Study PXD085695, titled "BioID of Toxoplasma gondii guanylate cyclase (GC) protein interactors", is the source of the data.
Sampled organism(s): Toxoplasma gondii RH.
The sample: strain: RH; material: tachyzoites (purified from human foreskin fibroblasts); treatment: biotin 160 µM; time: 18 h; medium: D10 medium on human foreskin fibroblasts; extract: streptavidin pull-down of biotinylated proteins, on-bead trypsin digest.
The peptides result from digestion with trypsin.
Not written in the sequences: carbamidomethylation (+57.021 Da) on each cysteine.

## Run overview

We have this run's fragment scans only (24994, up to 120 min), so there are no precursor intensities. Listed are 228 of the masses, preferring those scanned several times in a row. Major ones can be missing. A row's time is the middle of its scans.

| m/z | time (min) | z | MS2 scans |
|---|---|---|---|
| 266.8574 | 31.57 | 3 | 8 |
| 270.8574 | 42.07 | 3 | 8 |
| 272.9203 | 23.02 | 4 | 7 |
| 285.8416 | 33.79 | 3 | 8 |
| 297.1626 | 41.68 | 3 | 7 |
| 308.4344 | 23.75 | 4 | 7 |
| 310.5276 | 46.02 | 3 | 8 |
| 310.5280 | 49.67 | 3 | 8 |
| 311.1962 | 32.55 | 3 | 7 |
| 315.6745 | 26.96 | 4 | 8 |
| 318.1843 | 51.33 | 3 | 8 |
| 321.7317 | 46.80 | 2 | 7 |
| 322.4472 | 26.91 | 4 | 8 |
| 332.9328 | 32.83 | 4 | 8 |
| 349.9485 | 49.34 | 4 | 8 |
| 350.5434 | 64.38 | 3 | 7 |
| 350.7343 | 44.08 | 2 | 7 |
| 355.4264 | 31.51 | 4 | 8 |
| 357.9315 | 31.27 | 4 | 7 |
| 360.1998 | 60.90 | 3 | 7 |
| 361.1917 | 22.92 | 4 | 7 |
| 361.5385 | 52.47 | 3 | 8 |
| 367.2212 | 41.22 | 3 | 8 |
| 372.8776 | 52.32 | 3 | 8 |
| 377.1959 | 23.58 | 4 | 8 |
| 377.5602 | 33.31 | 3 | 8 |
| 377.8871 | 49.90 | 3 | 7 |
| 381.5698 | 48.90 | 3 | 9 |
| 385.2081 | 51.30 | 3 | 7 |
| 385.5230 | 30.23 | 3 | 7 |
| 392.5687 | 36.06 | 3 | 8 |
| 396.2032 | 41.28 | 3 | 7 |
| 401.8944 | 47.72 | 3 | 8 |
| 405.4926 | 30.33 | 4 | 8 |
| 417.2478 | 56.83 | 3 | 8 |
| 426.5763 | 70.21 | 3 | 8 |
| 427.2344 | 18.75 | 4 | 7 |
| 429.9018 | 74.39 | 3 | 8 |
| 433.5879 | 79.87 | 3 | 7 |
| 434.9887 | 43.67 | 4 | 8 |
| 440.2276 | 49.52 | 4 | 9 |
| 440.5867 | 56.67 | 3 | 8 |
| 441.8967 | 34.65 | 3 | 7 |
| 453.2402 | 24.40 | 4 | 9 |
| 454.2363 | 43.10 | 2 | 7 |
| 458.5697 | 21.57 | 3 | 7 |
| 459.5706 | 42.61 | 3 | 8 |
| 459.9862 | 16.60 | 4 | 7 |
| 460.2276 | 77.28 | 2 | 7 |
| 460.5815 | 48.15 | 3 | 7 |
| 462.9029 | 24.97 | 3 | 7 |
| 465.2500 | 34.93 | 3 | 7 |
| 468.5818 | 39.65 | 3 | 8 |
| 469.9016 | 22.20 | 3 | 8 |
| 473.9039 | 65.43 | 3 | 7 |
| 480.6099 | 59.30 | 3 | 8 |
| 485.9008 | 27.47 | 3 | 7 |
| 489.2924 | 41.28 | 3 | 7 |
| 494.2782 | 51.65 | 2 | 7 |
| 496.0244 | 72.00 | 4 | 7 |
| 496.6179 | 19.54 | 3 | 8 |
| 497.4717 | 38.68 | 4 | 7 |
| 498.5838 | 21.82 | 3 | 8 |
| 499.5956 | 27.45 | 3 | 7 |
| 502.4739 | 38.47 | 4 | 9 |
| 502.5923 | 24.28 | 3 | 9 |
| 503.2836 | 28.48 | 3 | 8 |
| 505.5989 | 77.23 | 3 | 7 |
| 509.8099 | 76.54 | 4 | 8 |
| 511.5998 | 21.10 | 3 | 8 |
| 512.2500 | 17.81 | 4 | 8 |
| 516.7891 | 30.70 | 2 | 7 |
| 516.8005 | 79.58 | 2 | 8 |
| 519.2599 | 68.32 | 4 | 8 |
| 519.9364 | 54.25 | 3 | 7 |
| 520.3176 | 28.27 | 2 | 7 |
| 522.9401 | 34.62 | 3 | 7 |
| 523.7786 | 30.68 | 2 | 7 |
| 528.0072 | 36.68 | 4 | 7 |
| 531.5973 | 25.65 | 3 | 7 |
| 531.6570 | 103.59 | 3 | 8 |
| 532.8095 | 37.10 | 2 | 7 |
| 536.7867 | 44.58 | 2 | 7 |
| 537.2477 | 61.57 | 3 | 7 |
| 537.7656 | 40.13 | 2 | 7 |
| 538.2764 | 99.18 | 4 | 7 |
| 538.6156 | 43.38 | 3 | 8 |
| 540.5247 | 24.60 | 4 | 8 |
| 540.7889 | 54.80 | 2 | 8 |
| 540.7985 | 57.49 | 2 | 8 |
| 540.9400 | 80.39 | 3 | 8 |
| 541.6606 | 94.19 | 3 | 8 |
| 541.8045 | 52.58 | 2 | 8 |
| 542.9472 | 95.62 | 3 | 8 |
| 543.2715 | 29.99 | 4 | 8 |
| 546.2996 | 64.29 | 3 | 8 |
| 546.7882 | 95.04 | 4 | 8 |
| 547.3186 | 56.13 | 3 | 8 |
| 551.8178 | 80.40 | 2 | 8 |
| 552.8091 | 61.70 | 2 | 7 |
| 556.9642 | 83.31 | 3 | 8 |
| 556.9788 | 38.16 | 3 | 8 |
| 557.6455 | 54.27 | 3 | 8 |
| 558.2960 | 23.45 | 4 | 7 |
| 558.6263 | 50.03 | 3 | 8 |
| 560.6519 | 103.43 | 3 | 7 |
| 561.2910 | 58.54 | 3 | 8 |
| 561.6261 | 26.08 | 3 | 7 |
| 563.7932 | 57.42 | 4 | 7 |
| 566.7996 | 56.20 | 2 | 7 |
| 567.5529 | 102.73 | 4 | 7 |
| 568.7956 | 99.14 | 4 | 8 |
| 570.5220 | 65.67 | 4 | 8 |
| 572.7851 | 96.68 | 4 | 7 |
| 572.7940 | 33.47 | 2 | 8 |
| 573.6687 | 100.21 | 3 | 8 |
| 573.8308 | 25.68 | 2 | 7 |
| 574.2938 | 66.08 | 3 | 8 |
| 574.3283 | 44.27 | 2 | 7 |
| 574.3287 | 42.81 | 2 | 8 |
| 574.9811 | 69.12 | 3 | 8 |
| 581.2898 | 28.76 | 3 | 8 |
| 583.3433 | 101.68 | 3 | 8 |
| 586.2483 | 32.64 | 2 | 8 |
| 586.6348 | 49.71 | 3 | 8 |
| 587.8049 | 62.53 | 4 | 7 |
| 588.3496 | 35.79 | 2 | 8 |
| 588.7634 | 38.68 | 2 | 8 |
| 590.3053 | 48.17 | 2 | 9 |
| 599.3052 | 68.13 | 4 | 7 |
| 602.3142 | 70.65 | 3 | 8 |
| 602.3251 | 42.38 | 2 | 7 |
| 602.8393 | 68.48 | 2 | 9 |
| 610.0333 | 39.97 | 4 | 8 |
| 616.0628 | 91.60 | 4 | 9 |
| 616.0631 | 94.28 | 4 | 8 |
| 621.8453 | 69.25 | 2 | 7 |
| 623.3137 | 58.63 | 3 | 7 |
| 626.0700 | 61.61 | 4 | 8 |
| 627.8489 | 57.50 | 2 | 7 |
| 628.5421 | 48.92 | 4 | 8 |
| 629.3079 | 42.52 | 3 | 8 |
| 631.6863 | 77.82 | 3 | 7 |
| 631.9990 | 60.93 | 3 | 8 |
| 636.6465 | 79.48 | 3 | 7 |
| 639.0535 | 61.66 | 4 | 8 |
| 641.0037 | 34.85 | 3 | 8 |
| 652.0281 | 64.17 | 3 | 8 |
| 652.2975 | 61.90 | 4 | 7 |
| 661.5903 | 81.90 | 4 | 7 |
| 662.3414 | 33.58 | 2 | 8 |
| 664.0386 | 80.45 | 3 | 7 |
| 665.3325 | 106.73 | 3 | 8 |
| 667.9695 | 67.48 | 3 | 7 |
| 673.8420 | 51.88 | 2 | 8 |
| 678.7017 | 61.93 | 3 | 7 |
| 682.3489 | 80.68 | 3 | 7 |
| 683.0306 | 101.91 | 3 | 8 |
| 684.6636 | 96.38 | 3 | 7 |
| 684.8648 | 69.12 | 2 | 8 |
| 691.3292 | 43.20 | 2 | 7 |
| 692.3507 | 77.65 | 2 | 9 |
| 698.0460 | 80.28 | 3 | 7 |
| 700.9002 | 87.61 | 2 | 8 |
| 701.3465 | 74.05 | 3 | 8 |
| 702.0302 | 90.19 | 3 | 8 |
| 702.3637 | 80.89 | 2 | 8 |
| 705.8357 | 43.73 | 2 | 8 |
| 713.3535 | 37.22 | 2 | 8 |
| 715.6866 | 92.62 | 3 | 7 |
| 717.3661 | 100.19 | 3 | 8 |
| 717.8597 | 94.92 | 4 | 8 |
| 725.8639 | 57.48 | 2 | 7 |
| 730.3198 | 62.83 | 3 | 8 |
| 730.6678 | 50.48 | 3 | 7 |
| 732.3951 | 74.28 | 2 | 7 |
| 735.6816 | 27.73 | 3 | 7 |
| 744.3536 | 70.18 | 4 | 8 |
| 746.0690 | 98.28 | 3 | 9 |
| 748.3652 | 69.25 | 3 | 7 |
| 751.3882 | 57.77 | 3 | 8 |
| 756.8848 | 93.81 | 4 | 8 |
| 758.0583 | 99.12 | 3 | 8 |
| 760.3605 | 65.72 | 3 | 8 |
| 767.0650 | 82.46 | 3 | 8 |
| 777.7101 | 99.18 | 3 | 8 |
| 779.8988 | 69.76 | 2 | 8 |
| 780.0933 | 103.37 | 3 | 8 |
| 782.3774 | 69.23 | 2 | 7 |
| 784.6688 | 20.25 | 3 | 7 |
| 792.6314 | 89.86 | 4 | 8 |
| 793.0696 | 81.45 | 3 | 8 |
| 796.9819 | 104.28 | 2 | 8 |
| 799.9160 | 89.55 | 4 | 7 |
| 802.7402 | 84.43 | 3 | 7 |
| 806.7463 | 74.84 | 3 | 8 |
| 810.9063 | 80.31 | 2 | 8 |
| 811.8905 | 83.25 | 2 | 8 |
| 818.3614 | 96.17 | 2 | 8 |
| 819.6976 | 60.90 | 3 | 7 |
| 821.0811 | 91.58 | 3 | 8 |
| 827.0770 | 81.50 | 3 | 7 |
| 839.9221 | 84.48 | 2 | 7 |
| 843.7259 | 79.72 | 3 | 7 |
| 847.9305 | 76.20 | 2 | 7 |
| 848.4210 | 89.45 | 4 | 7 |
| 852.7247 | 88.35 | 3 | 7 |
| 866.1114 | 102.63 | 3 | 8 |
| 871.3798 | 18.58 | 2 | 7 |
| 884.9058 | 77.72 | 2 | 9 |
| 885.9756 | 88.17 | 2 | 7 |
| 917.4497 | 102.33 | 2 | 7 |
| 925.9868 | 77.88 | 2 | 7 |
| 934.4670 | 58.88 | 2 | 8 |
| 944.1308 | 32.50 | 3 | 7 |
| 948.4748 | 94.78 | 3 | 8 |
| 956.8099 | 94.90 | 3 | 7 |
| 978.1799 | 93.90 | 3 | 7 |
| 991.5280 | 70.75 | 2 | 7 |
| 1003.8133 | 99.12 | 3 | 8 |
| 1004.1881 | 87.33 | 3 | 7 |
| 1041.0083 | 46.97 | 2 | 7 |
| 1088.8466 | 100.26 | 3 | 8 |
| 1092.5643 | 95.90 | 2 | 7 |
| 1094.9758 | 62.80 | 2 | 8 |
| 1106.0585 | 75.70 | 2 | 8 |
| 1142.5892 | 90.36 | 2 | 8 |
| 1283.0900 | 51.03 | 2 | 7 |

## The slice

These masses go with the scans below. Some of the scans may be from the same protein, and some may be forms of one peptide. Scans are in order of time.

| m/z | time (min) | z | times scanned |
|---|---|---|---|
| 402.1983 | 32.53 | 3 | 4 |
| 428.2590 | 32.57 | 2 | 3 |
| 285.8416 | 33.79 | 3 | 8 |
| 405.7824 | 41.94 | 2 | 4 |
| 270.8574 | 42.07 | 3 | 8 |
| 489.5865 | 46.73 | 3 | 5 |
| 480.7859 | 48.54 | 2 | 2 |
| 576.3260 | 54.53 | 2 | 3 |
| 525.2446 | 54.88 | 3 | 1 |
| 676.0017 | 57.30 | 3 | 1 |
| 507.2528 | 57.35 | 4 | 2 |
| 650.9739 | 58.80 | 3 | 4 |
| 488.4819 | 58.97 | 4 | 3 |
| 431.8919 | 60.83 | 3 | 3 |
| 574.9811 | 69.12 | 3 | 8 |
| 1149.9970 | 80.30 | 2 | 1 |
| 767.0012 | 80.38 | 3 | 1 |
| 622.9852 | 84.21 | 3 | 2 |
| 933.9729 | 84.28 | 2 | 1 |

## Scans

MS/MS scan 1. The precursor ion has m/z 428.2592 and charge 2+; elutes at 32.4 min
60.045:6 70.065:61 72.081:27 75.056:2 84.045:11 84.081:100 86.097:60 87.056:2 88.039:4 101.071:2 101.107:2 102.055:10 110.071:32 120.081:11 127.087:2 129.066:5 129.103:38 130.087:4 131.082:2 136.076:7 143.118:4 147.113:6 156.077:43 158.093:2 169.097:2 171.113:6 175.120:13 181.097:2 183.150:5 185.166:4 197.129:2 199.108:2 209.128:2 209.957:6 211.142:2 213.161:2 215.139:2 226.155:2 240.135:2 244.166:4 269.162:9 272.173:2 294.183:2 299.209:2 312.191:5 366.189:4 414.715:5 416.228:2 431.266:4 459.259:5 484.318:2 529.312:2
Putative IDs:
1) KPTLFLH	98%
Matched peaks:
m/z 70.065: imm P
m/z 84.081: imm K-NH3
m/z 86.097: imm L/I
m/z 101.107: a1
m/z 110.071: imm H
m/z 120.081: imm F
m/z 156.077: y1
m/z 171.113: internal PT-CO
m/z 181.097: internal PT-H2O
m/z 197.129: internal TL-H2O
m/z 199.108: internal PT
m/z 209.128: b2-NH3
m/z 215.139: internal TL
m/z 226.155: b2
m/z 269.162: y2
m/z 294.183: b5²⁺
m/z 299.209: a3
m/z 312.191: internal PTL
m/z 416.228: y3
m/z 459.259: internal PTLF
m/z 529.312: y4

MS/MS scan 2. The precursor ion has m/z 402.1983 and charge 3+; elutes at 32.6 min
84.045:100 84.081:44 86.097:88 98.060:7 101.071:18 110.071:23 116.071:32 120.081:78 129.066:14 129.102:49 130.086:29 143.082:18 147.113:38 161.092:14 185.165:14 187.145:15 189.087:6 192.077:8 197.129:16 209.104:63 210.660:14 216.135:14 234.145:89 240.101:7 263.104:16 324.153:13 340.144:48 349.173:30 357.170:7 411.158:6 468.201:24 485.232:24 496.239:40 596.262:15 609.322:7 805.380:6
Putative IDs:
1) AHMQQLFDSK	99%
Matched peaks:
m/z 84.045: imm Q-NH3
m/z 84.081: imm K-NH3
m/z 86.097: imm L/I
m/z 101.071: imm Q
m/z 110.071: imm H
m/z 120.081: imm F
m/z 129.102: y1-H2O
m/z 130.086: y1-NH3
m/z 147.113: y1
m/z 209.104: b2
m/z 216.135: y2-H2O
m/z 234.145: y2
m/z 263.104: internal FD
m/z 340.144: b3
m/z 349.173: y3
m/z 468.201: b4
m/z 496.239: y4
m/z 596.262: b5
m/z 609.322: y5

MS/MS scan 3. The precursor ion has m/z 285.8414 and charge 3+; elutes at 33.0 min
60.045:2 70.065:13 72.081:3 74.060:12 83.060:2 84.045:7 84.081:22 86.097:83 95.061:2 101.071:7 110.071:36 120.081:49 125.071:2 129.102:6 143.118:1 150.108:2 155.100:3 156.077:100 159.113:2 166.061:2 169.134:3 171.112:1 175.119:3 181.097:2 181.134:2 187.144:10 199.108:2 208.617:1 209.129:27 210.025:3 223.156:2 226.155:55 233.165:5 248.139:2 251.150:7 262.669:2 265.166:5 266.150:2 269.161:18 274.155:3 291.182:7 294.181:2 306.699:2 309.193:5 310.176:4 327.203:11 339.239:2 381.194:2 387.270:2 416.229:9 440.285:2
The same neutral mass as scan 1, in a different charge state. Recurring here: that scan's b2, b5²⁺, y1, y2 and y3.
Putative IDs:
1) KPTLFLH	98%
Matched peaks:
m/z 70.065: imm P
m/z 74.060: imm T
m/z 84.081: imm K-NH3
m/z 86.097: imm L/I
m/z 110.071: imm H
m/z 120.081: imm F
m/z 155.100: b3-H2O²⁺
m/z 156.077: y1
m/z 171.112: internal PT-CO
m/z 181.097: internal PT-H2O
m/z 199.108: internal PT
m/z 208.617: y3²⁺
m/z 209.129: b2-NH3
m/z 226.155: b2
m/z 251.150: y2-H2O
m/z 269.161: y2
m/z 294.181: b5²⁺
m/z 309.193: b3-H2O
m/z 310.176: b3-NH3
m/z 327.203: b3
m/z 416.229: y3
m/z 440.285: b4

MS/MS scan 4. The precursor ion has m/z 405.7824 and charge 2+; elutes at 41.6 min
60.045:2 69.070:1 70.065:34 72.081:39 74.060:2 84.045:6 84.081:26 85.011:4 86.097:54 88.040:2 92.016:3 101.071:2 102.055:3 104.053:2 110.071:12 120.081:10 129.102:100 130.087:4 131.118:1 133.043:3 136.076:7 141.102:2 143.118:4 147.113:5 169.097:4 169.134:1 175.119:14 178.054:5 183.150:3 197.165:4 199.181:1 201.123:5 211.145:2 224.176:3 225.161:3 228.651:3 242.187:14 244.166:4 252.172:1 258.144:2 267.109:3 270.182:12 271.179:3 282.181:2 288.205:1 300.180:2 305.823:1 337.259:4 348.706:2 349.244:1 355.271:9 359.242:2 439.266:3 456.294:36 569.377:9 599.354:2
Putative IDs:
1) LKLPAIR	99%
Matched peaks:
m/z 70.065: imm P
m/z 84.081: imm K-NH3
m/z 86.097: imm L/I
m/z 175.119: y1
m/z 224.176: b2-H2O
m/z 225.161: b2-NH3
m/z 228.651: y4²⁺
m/z 242.187: b2
m/z 271.179: y2-NH3
m/z 282.181: internal LPA
m/z 288.205: y2
m/z 337.259: b3-H2O
m/z 349.244: y6²⁺
m/z 355.271: b3
m/z 359.242: y3
m/z 439.266: y4-NH3
m/z 456.294: y4
m/z 569.377: y5

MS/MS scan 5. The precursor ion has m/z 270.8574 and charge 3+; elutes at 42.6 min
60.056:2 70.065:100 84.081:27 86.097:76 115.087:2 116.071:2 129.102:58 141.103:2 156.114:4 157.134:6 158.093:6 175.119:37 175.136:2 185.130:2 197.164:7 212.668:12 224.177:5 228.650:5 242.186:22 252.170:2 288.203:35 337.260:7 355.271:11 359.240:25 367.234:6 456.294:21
Same neutral mass as scan 4, at another charge. Recurring here: that scan's b2, b3, y1, y2, y3, y4 and y4²⁺.
Putative IDs:
1) LKLPAIR	98%
Matched peaks:
m/z 70.065: imm P
m/z 84.081: imm K-NH3
m/z 86.097: imm L/I
m/z 157.134: internal AI-CO
m/z 158.093: y1-NH3
m/z 175.119: y1
m/z 185.130: internal AI
m/z 224.177: b2-H2O
m/z 228.650: y4²⁺
m/z 242.186: b2
m/z 288.203: y2
m/z 337.260: b3-H2O
m/z 355.271: b3
m/z 359.240: y3
m/z 456.294: y4

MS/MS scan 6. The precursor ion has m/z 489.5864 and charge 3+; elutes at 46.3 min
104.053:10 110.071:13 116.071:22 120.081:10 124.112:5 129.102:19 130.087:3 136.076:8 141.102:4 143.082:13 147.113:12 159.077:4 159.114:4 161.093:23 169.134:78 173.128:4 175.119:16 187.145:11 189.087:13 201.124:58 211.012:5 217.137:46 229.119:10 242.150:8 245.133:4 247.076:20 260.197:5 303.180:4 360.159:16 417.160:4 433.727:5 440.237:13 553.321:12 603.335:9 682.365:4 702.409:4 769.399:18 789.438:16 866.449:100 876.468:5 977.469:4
Putative IDs:
1) IMDIQPSELHQR	99%
Matched peaks:
m/z 104.053: imm M
m/z 110.071: imm H
m/z 175.119: y1
m/z 201.124: internal DI-CO
m/z 217.137: a2
m/z 229.119: internal DI
m/z 242.150: internal IQ
m/z 245.133: b2
m/z 247.076: internal MD
m/z 303.180: y2
m/z 360.159: b3
m/z 433.727: y7²⁺
m/z 440.237: y3
m/z 553.321: y4
m/z 682.365: y5
m/z 769.399: y6
m/z 866.449: y7

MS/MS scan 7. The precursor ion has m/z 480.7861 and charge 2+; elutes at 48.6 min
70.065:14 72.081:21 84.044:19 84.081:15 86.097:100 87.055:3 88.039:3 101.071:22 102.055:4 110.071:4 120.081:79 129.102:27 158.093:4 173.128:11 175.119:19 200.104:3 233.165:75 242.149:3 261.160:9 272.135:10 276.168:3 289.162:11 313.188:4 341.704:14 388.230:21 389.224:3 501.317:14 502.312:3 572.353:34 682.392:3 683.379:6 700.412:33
Putative IDs:
1) FIQALVNR	99%
Matched peaks:
m/z 72.081: imm V
m/z 84.044: imm Q-NH3
m/z 86.097: imm L/I
m/z 87.055: imm N
m/z 101.071: imm Q
m/z 120.081: imm F
m/z 158.093: y1-NH3
m/z 175.119: y1
m/z 200.104: internal QA
m/z 233.165: a2
m/z 242.149: internal IQ
m/z 261.160: b2
m/z 272.135: y2-NH3
m/z 289.162: y2
m/z 313.188: internal IQA
m/z 388.230: y3
m/z 389.224: b3
m/z 501.317: y4
m/z 572.353: y5
m/z 683.379: y6-NH3
m/z 700.412: y6

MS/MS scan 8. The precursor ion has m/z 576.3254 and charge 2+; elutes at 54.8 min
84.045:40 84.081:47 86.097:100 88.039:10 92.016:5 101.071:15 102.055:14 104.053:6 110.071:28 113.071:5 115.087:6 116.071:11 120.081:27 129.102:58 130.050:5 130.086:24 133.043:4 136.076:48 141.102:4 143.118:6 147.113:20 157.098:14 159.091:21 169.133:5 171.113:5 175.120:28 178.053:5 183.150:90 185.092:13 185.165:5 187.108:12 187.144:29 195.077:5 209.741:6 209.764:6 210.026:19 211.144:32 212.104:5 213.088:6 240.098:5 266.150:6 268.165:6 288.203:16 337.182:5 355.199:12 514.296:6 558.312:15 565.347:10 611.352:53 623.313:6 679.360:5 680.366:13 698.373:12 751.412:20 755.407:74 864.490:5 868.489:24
Putative IDs:
1) VSPLGSPPELR	99%
Matched peaks:
m/z 84.045: imm E-H2O
m/z 86.097: imm L/I
m/z 102.055: imm E
m/z 175.120: y1
m/z 187.108: b2
m/z 266.150: b3-H2O
m/z 268.165: internal PLG
m/z 288.203: y2
m/z 355.199: internal SPLG
m/z 514.296: y4
m/z 611.352: y5
m/z 680.366: y6-H2O
m/z 755.407: y7
m/z 868.489: y8

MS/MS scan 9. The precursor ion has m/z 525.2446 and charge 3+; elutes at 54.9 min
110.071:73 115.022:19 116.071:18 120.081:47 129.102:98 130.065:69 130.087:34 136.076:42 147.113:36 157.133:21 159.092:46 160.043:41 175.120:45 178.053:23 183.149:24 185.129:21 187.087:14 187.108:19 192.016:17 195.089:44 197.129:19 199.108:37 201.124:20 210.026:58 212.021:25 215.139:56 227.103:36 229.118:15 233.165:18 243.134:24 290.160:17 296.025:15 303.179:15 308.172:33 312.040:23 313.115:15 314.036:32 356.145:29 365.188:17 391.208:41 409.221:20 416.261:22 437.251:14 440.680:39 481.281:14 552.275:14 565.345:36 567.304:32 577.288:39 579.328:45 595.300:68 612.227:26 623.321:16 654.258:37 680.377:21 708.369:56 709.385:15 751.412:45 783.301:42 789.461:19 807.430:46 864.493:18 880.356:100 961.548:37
Putative IDs:
1) HGITWVPEECSMK	99%
Matched peaks:
m/z 110.071: imm H
m/z 129.102: y1-H2O
m/z 130.087: y1-NH3
m/z 147.113: y1
m/z 159.092: imm W
m/z 195.089: b2
m/z 290.160: b3-H2O
m/z 308.172: b3
m/z 356.145: internal PEE
m/z 365.188: y3
m/z 391.208: b4-H2O
m/z 409.221: b4
m/z 440.680: y7²⁺
m/z 567.304: a5
m/z 577.288: b5-H2O
m/z 595.300: b5
m/z 654.258: y5
m/z 783.301: y6
m/z 880.356: y7

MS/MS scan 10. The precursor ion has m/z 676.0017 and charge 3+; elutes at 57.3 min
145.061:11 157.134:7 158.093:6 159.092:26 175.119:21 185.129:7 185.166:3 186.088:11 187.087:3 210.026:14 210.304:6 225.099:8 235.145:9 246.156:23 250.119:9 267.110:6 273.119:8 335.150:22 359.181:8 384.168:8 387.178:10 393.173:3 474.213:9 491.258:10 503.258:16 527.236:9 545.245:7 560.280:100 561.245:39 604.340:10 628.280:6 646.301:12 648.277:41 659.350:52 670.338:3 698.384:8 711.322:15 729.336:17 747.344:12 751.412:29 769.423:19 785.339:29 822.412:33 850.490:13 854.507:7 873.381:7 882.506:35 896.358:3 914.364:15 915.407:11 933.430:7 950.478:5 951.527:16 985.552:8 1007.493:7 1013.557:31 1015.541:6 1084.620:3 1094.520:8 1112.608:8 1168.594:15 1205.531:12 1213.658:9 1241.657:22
Putative IDs:
1) LVDRVDALMVEHSPECR	99%
Matched peaks:
m/z 158.093: y1-NH3
m/z 175.119: y1
m/z 185.166: a2
m/z 335.150: y2
m/z 384.168: y6-H2O²⁺
m/z 393.173: y6²⁺
m/z 561.245: y4
m/z 648.277: y5
m/z 698.384: b6
m/z 751.412: b7-H2O
m/z 769.423: b7
m/z 785.339: y6
m/z 854.507: a8
m/z 882.506: b8
m/z 1084.620: a10
m/z 1112.608: b10
m/z 1213.658: a11
m/z 1241.657: b11

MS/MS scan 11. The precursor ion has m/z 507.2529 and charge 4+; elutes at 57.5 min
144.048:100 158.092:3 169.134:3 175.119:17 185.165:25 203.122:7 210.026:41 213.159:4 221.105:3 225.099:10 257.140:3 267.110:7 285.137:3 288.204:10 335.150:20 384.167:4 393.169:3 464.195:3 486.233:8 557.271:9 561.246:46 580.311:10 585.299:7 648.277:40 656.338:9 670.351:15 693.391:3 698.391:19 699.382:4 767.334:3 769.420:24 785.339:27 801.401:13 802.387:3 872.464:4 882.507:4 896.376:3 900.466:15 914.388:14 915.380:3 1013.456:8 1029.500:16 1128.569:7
Same neutral mass as scan 10, at another charge and at about the same time. Shared peaks include scan 10's b7, b8, y1, y2, y4, y5, y6 and y6²⁺.
Putative IDs:
1) LVDRVDALMVEHSPECR	99%
Matched peaks:
m/z 158.092: y1-NH3
m/z 175.119: y1
m/z 185.165: a2
m/z 213.159: b2
m/z 225.099: internal HS
m/z 267.110: internal EH
m/z 335.150: y2
m/z 384.167: y6-H2O²⁺
m/z 393.169: y6²⁺
m/z 464.195: y3
m/z 486.233: internal DRVD
m/z 561.246: y4
m/z 648.277: y5
m/z 698.391: b6
m/z 767.334: y6-H2O
m/z 769.420: b7
m/z 785.339: y6
m/z 882.507: b8
m/z 896.376: y7-H2O
m/z 914.388: y7
m/z 1013.456: y8

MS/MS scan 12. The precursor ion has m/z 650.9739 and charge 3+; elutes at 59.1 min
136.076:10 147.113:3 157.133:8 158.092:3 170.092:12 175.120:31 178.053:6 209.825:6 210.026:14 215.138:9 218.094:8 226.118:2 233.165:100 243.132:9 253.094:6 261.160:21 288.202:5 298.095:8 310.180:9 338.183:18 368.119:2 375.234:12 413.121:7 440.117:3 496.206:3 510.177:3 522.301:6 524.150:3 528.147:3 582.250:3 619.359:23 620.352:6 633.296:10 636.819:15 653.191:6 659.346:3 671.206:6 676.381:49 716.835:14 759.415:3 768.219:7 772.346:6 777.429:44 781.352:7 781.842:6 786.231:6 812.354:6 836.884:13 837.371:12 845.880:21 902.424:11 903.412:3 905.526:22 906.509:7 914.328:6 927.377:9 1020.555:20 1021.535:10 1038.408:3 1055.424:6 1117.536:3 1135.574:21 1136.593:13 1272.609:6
Putative IDs:
1) FLEECHDDKTGPFSLR	99%
Matched peaks:
m/z 158.092: y1-NH3
m/z 175.120: y1
m/z 215.138: internal LE-CO
m/z 233.165: a2
m/z 243.132: internal LE
m/z 253.094: internal HD
m/z 261.160: b2
m/z 288.202: y2
m/z 298.095: internal CH
m/z 310.180: y5²⁺
m/z 368.119: internal HDD
m/z 375.234: y3
m/z 413.121: internal CHD
m/z 522.301: y4
m/z 619.359: y5
m/z 636.819: y11²⁺
m/z 659.346: y6-NH3
m/z 676.381: y6
m/z 716.835: y12²⁺
m/z 759.415: y7-H2O
m/z 772.346: y13-H2O²⁺
m/z 777.429: y7
m/z 781.352: y13²⁺
m/z 836.884: y14-H2O²⁺
m/z 837.371: y14-NH3²⁺
m/z 845.880: y14²⁺
m/z 902.424: y15²⁺
m/z 905.526: y8
m/z 1020.555: y9
m/z 1135.574: y10
m/z 1272.609: y11

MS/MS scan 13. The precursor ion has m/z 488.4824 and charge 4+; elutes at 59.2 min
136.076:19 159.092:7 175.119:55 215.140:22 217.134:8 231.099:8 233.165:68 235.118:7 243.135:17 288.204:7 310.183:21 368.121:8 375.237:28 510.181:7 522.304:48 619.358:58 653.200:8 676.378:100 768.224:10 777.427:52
The same neutral mass as scan 12, in a different charge state and at about the same time. Recurring here: scan 12's y1, y2, y3, y4, y5, y5²⁺, y6 and y7.
Putative IDs:
1) FLEECHDDKTGPFSLR	90%
Matched peaks:
m/z 175.119: y1
m/z 215.140: internal LE-CO
m/z 233.165: a2
m/z 243.135: internal LE
m/z 288.204: y2
m/z 310.183: y5²⁺
m/z 368.121: internal HDD
m/z 375.237: y3
m/z 522.304: y4
m/z 619.358: y5
m/z 676.378: y6
m/z 777.427: y7

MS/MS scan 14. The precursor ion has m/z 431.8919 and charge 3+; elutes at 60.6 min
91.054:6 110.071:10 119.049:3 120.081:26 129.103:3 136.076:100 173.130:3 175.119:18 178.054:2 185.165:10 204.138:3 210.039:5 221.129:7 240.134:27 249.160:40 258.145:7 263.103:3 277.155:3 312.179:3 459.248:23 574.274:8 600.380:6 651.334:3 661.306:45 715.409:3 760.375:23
Putative IDs:
1) YIGSLVSDFHR	99%
Matched peaks:
m/z 110.071: imm H
m/z 120.081: imm F
m/z 136.076: imm Y
m/z 175.119: y1
m/z 240.134: internal IGS-H2O
m/z 249.160: a2
m/z 258.145: internal IGS
m/z 263.103: internal DF
m/z 277.155: b2
m/z 312.179: y2
m/z 459.248: y3
m/z 574.274: y4
m/z 661.306: y5
m/z 760.375: y6

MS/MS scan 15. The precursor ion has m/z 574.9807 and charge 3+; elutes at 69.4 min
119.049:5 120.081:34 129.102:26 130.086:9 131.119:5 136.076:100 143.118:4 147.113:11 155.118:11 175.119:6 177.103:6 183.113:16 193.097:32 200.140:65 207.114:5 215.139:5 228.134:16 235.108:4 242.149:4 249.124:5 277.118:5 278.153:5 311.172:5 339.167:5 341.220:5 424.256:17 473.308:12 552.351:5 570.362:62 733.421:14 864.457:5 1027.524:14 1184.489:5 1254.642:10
Putative IDs:
1) NLLQGGIYMYPPTKK	99%
Matched peaks:
m/z 129.102: y1-H2O
m/z 130.086: y1-NH3
m/z 136.076: imm Y
m/z 147.113: y1
m/z 200.140: a2
m/z 228.134: b2
m/z 242.149: internal LQ
m/z 341.220: b3
m/z 424.256: internal PPTK
m/z 473.308: y4
m/z 552.351: y5-H2O
m/z 570.362: y5
m/z 733.421: y6
m/z 864.457: y7
m/z 1027.524: y8
m/z 1254.642: y11

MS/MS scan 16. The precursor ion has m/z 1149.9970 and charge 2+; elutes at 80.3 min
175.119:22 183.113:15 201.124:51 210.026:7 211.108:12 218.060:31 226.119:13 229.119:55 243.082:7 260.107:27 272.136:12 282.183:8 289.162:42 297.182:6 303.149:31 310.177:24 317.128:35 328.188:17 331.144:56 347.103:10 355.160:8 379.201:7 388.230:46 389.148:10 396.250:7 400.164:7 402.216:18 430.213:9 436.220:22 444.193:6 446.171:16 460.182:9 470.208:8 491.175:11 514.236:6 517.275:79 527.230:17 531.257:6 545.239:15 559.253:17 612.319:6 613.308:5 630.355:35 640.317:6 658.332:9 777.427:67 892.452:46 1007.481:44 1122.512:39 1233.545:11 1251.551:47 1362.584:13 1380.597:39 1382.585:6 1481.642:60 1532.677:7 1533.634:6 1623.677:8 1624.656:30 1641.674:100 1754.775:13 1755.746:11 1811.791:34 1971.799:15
Putative IDs:
1) EVVCGICTEEDDDFIEVNR	99%
Matched peaks:
m/z 175.119: y1
m/z 201.124: a2
m/z 211.108: b2-H2O
m/z 218.060: internal CG
m/z 229.119: b2
m/z 260.107: internal VC
m/z 272.136: y2-NH3
m/z 289.162: y2
m/z 310.177: b3-H2O
m/z 317.128: internal VCG
m/z 328.188: b3
m/z 331.144: internal CGI
m/z 388.230: y3
m/z 430.213: internal VCGI
m/z 470.208: b4-H2O
m/z 491.175: internal CGIC
m/z 517.275: y4
m/z 527.230: b5-H2O
m/z 545.239: b5
m/z 630.355: y5
m/z 640.317: b6-H2O
m/z 658.332: b6
m/z 777.427: y6
m/z 892.452: y7
m/z 1007.481: y8
m/z 1122.512: y9
m/z 1233.545: y10-H2O
m/z 1251.551: y10
m/z 1362.584: y11-H2O
m/z 1380.597: y11
m/z 1481.642: y12
m/z 1623.677: y13-H2O
m/z 1624.656: y13-NH3
m/z 1641.674: y13
m/z 1754.775: y14
m/z 1811.791: y15
m/z 1971.799: y16

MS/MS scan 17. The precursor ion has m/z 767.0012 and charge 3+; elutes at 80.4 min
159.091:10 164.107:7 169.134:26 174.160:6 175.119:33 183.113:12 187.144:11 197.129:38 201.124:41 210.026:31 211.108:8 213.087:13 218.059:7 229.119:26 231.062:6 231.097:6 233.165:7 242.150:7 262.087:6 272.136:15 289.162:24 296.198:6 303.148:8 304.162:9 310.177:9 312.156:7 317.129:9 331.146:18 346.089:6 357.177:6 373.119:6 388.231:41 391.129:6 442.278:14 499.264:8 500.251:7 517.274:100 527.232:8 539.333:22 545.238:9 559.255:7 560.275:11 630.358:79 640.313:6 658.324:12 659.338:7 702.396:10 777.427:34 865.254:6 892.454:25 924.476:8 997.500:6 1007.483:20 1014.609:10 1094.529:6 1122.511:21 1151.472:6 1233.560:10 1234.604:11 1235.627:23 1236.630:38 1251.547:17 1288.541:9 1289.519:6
Same neutral mass as scan 16, in a different charge state and at about the same time. Recurring here: that scan's y3, y4, y5, y6, y7, y8, y9 and y10.
Putative IDs:
1) EVVCGICTEEDDDFIEVNR	99%
Matched peaks:
m/z 175.119: y1
m/z 201.124: a2
m/z 211.108: b2-H2O
m/z 213.087: internal TE-H2O
m/z 218.059: internal CG
m/z 229.119: b2
m/z 231.062: internal DD
m/z 231.097: internal TE
m/z 262.087: internal CT
m/z 272.136: y2-NH3
m/z 289.162: y2
m/z 310.177: b3-H2O
m/z 317.129: internal VCG
m/z 331.146: internal CGI
m/z 346.089: internal DDD
m/z 373.119: internal CTE-H2O
m/z 388.231: y3
m/z 391.129: internal CTE
m/z 499.264: y4-H2O
m/z 500.251: y4-NH3
m/z 517.274: y4
m/z 527.232: b5-H2O
m/z 545.238: b5
m/z 630.358: y5
m/z 640.313: b6-H2O
m/z 658.324: b6
m/z 777.427: y6
m/z 892.454: y7
m/z 1007.483: y8
m/z 1122.511: y9
m/z 1251.547: y10

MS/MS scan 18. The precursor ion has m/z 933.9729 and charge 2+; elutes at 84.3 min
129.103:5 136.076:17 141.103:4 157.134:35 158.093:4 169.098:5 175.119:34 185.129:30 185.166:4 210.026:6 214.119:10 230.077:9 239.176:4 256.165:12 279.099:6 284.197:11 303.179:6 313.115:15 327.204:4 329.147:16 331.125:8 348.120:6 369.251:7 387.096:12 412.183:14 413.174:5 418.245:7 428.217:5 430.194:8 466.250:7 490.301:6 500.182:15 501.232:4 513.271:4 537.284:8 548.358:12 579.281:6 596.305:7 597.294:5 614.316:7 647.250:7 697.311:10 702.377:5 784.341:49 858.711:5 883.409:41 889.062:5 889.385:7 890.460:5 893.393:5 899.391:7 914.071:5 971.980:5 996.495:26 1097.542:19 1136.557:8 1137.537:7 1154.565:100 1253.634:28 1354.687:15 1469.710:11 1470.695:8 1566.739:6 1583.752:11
Putative IDs:
1) AIVNDTVGTLVSCAYQR	99%
Matched peaks:
m/z 136.076: imm Y
m/z 157.134: a2
m/z 158.093: y1-NH3
m/z 175.119: y1
m/z 185.129: b2
m/z 214.119: internal VN
m/z 230.077: internal ND
m/z 284.197: b3
m/z 303.179: y2
m/z 313.115: internal NDT-H2O
m/z 327.204: internal IVN
m/z 329.147: internal VND
m/z 331.125: internal NDT
m/z 430.194: internal VNDT
m/z 513.271: b5
m/z 537.284: y4
m/z 596.305: b6-H2O
m/z 597.294: b6-NH3
m/z 614.316: b6
m/z 697.311: y5
m/z 784.341: y6
m/z 883.409: y7
m/z 996.495: y8
m/z 1097.542: y9
m/z 1136.557: y10-H2O
m/z 1137.537: y10-NH3
m/z 1154.565: y10
m/z 1253.634: y11
m/z 1354.687: y12
m/z 1469.710: y13
m/z 1566.739: y14-NH3
m/z 1583.752: y14

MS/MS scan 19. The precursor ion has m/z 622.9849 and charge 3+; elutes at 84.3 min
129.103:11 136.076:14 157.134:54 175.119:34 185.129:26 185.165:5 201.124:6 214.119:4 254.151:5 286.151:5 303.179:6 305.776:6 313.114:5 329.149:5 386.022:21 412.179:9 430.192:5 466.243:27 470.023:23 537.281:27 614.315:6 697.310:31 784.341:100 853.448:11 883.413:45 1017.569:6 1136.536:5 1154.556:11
The same neutral mass as scan 18, at another charge and at about the same time. Recurring here: that scan's b6, y1, y2, y4, y5, y6, y7 and y10.
Putative IDs:
1) AIVNDTVGTLVSCAYQR	99%
Matched peaks:
m/z 136.076: imm Y
m/z 157.134: a2
m/z 175.119: y1
m/z 185.129: b2
m/z 201.124: internal TV
m/z 214.119: internal VN
m/z 286.151: y2-NH3
m/z 303.179: y2
m/z 329.149: internal VND
m/z 430.192: internal VNDT
m/z 466.243: y3
m/z 537.281: y4
m/z 614.315: b6
m/z 697.310: y5
m/z 784.341: y6
m/z 853.448: b9-H2O
m/z 883.413: y7
m/z 1154.556: y10

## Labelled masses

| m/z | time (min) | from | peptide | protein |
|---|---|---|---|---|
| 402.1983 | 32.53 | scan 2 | AHMQQLFDSK | 60S ribosomal protein L18a (B9PLQ2) |
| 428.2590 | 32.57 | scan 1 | KPTLFLH | 60S ribosomal protein L18a (B9PLQ2) |
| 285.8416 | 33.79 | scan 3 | KPTLFLH | 60S ribosomal protein L18a (B9PLQ2) |
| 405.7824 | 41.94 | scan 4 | LKLPAIR | 60S ribosomal protein L18a (B9PLQ2) |
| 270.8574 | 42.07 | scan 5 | LKLPAIR | 60S ribosomal protein L18a (B9PLQ2) |
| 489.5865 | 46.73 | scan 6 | IMDIQPSELHQR | fructose-bisphosphatase (A0A0F7VES8) |
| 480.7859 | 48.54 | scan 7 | FIQALVNR | fructose-bisphosphatase (A0A0F7VES8) |
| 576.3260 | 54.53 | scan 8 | VSPLGSPPELR | fructose-bisphosphatase (A0A0F7VES8) |
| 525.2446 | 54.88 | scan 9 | HGITWVPEECSMK | HXK |
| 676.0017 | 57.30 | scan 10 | LVDRVDALMVEHSPECR | fructose-bisphosphatase (A0A0F7VES8) |
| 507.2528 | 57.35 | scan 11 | LVDRVDALMVEHSPECR | fructose-bisphosphatase (A0A0F7VES8) |
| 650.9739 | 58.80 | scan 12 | FLEECHDDKTGPFSLR | fructose-bisphosphatase (A0A0F7VES8) |
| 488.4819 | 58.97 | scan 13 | FLEECHDDKTGPFSLR | fructose-bisphosphatase (A0A0F7VES8) |
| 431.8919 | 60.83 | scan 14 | YIGSLVSDFHR | fructose-bisphosphatase (A0A0F7VES8) |
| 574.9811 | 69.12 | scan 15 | NLLQGGIYMYPPTKK | fructose-bisphosphatase (A0A0F7VES8) |
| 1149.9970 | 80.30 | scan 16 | EVVCGICTEEDDDFIEVNR | fructose-bisphosphatase (A0A0F7VES8) |
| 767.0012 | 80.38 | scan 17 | EVVCGICTEEDDDFIEVNR | fructose-bisphosphatase (A0A0F7VES8) |
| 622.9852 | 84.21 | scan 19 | AIVNDTVGTLVSCAYQR | HXK |
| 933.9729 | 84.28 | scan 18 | AIVNDTVGTLVSCAYQR | HXK |

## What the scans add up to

- Scans 1, 2, 3, 4 and 5: 3 peptides of 60S ribosomal protein L18a (BN1205_072060, B9PLQ2). These scans cover residues 144-160 and 177-183 of its 183 residues.
- Scans 6, 7, 8, 10, 11, 12, 13, 14, 15, 16 and 17: 8 peptides of fructose-bisphosphatase (BN1205_004290, A0A0F7VES8). These scans cover residues 113-139, 172-182, 258-299, 332-343 and 353-369 of its 381 residues.
- Scans 9, 18 and 19: 2 peptides of Hexokinase (HXK, Q969A8). These scans cover residues 51-63 and 223-239 of its 468 residues.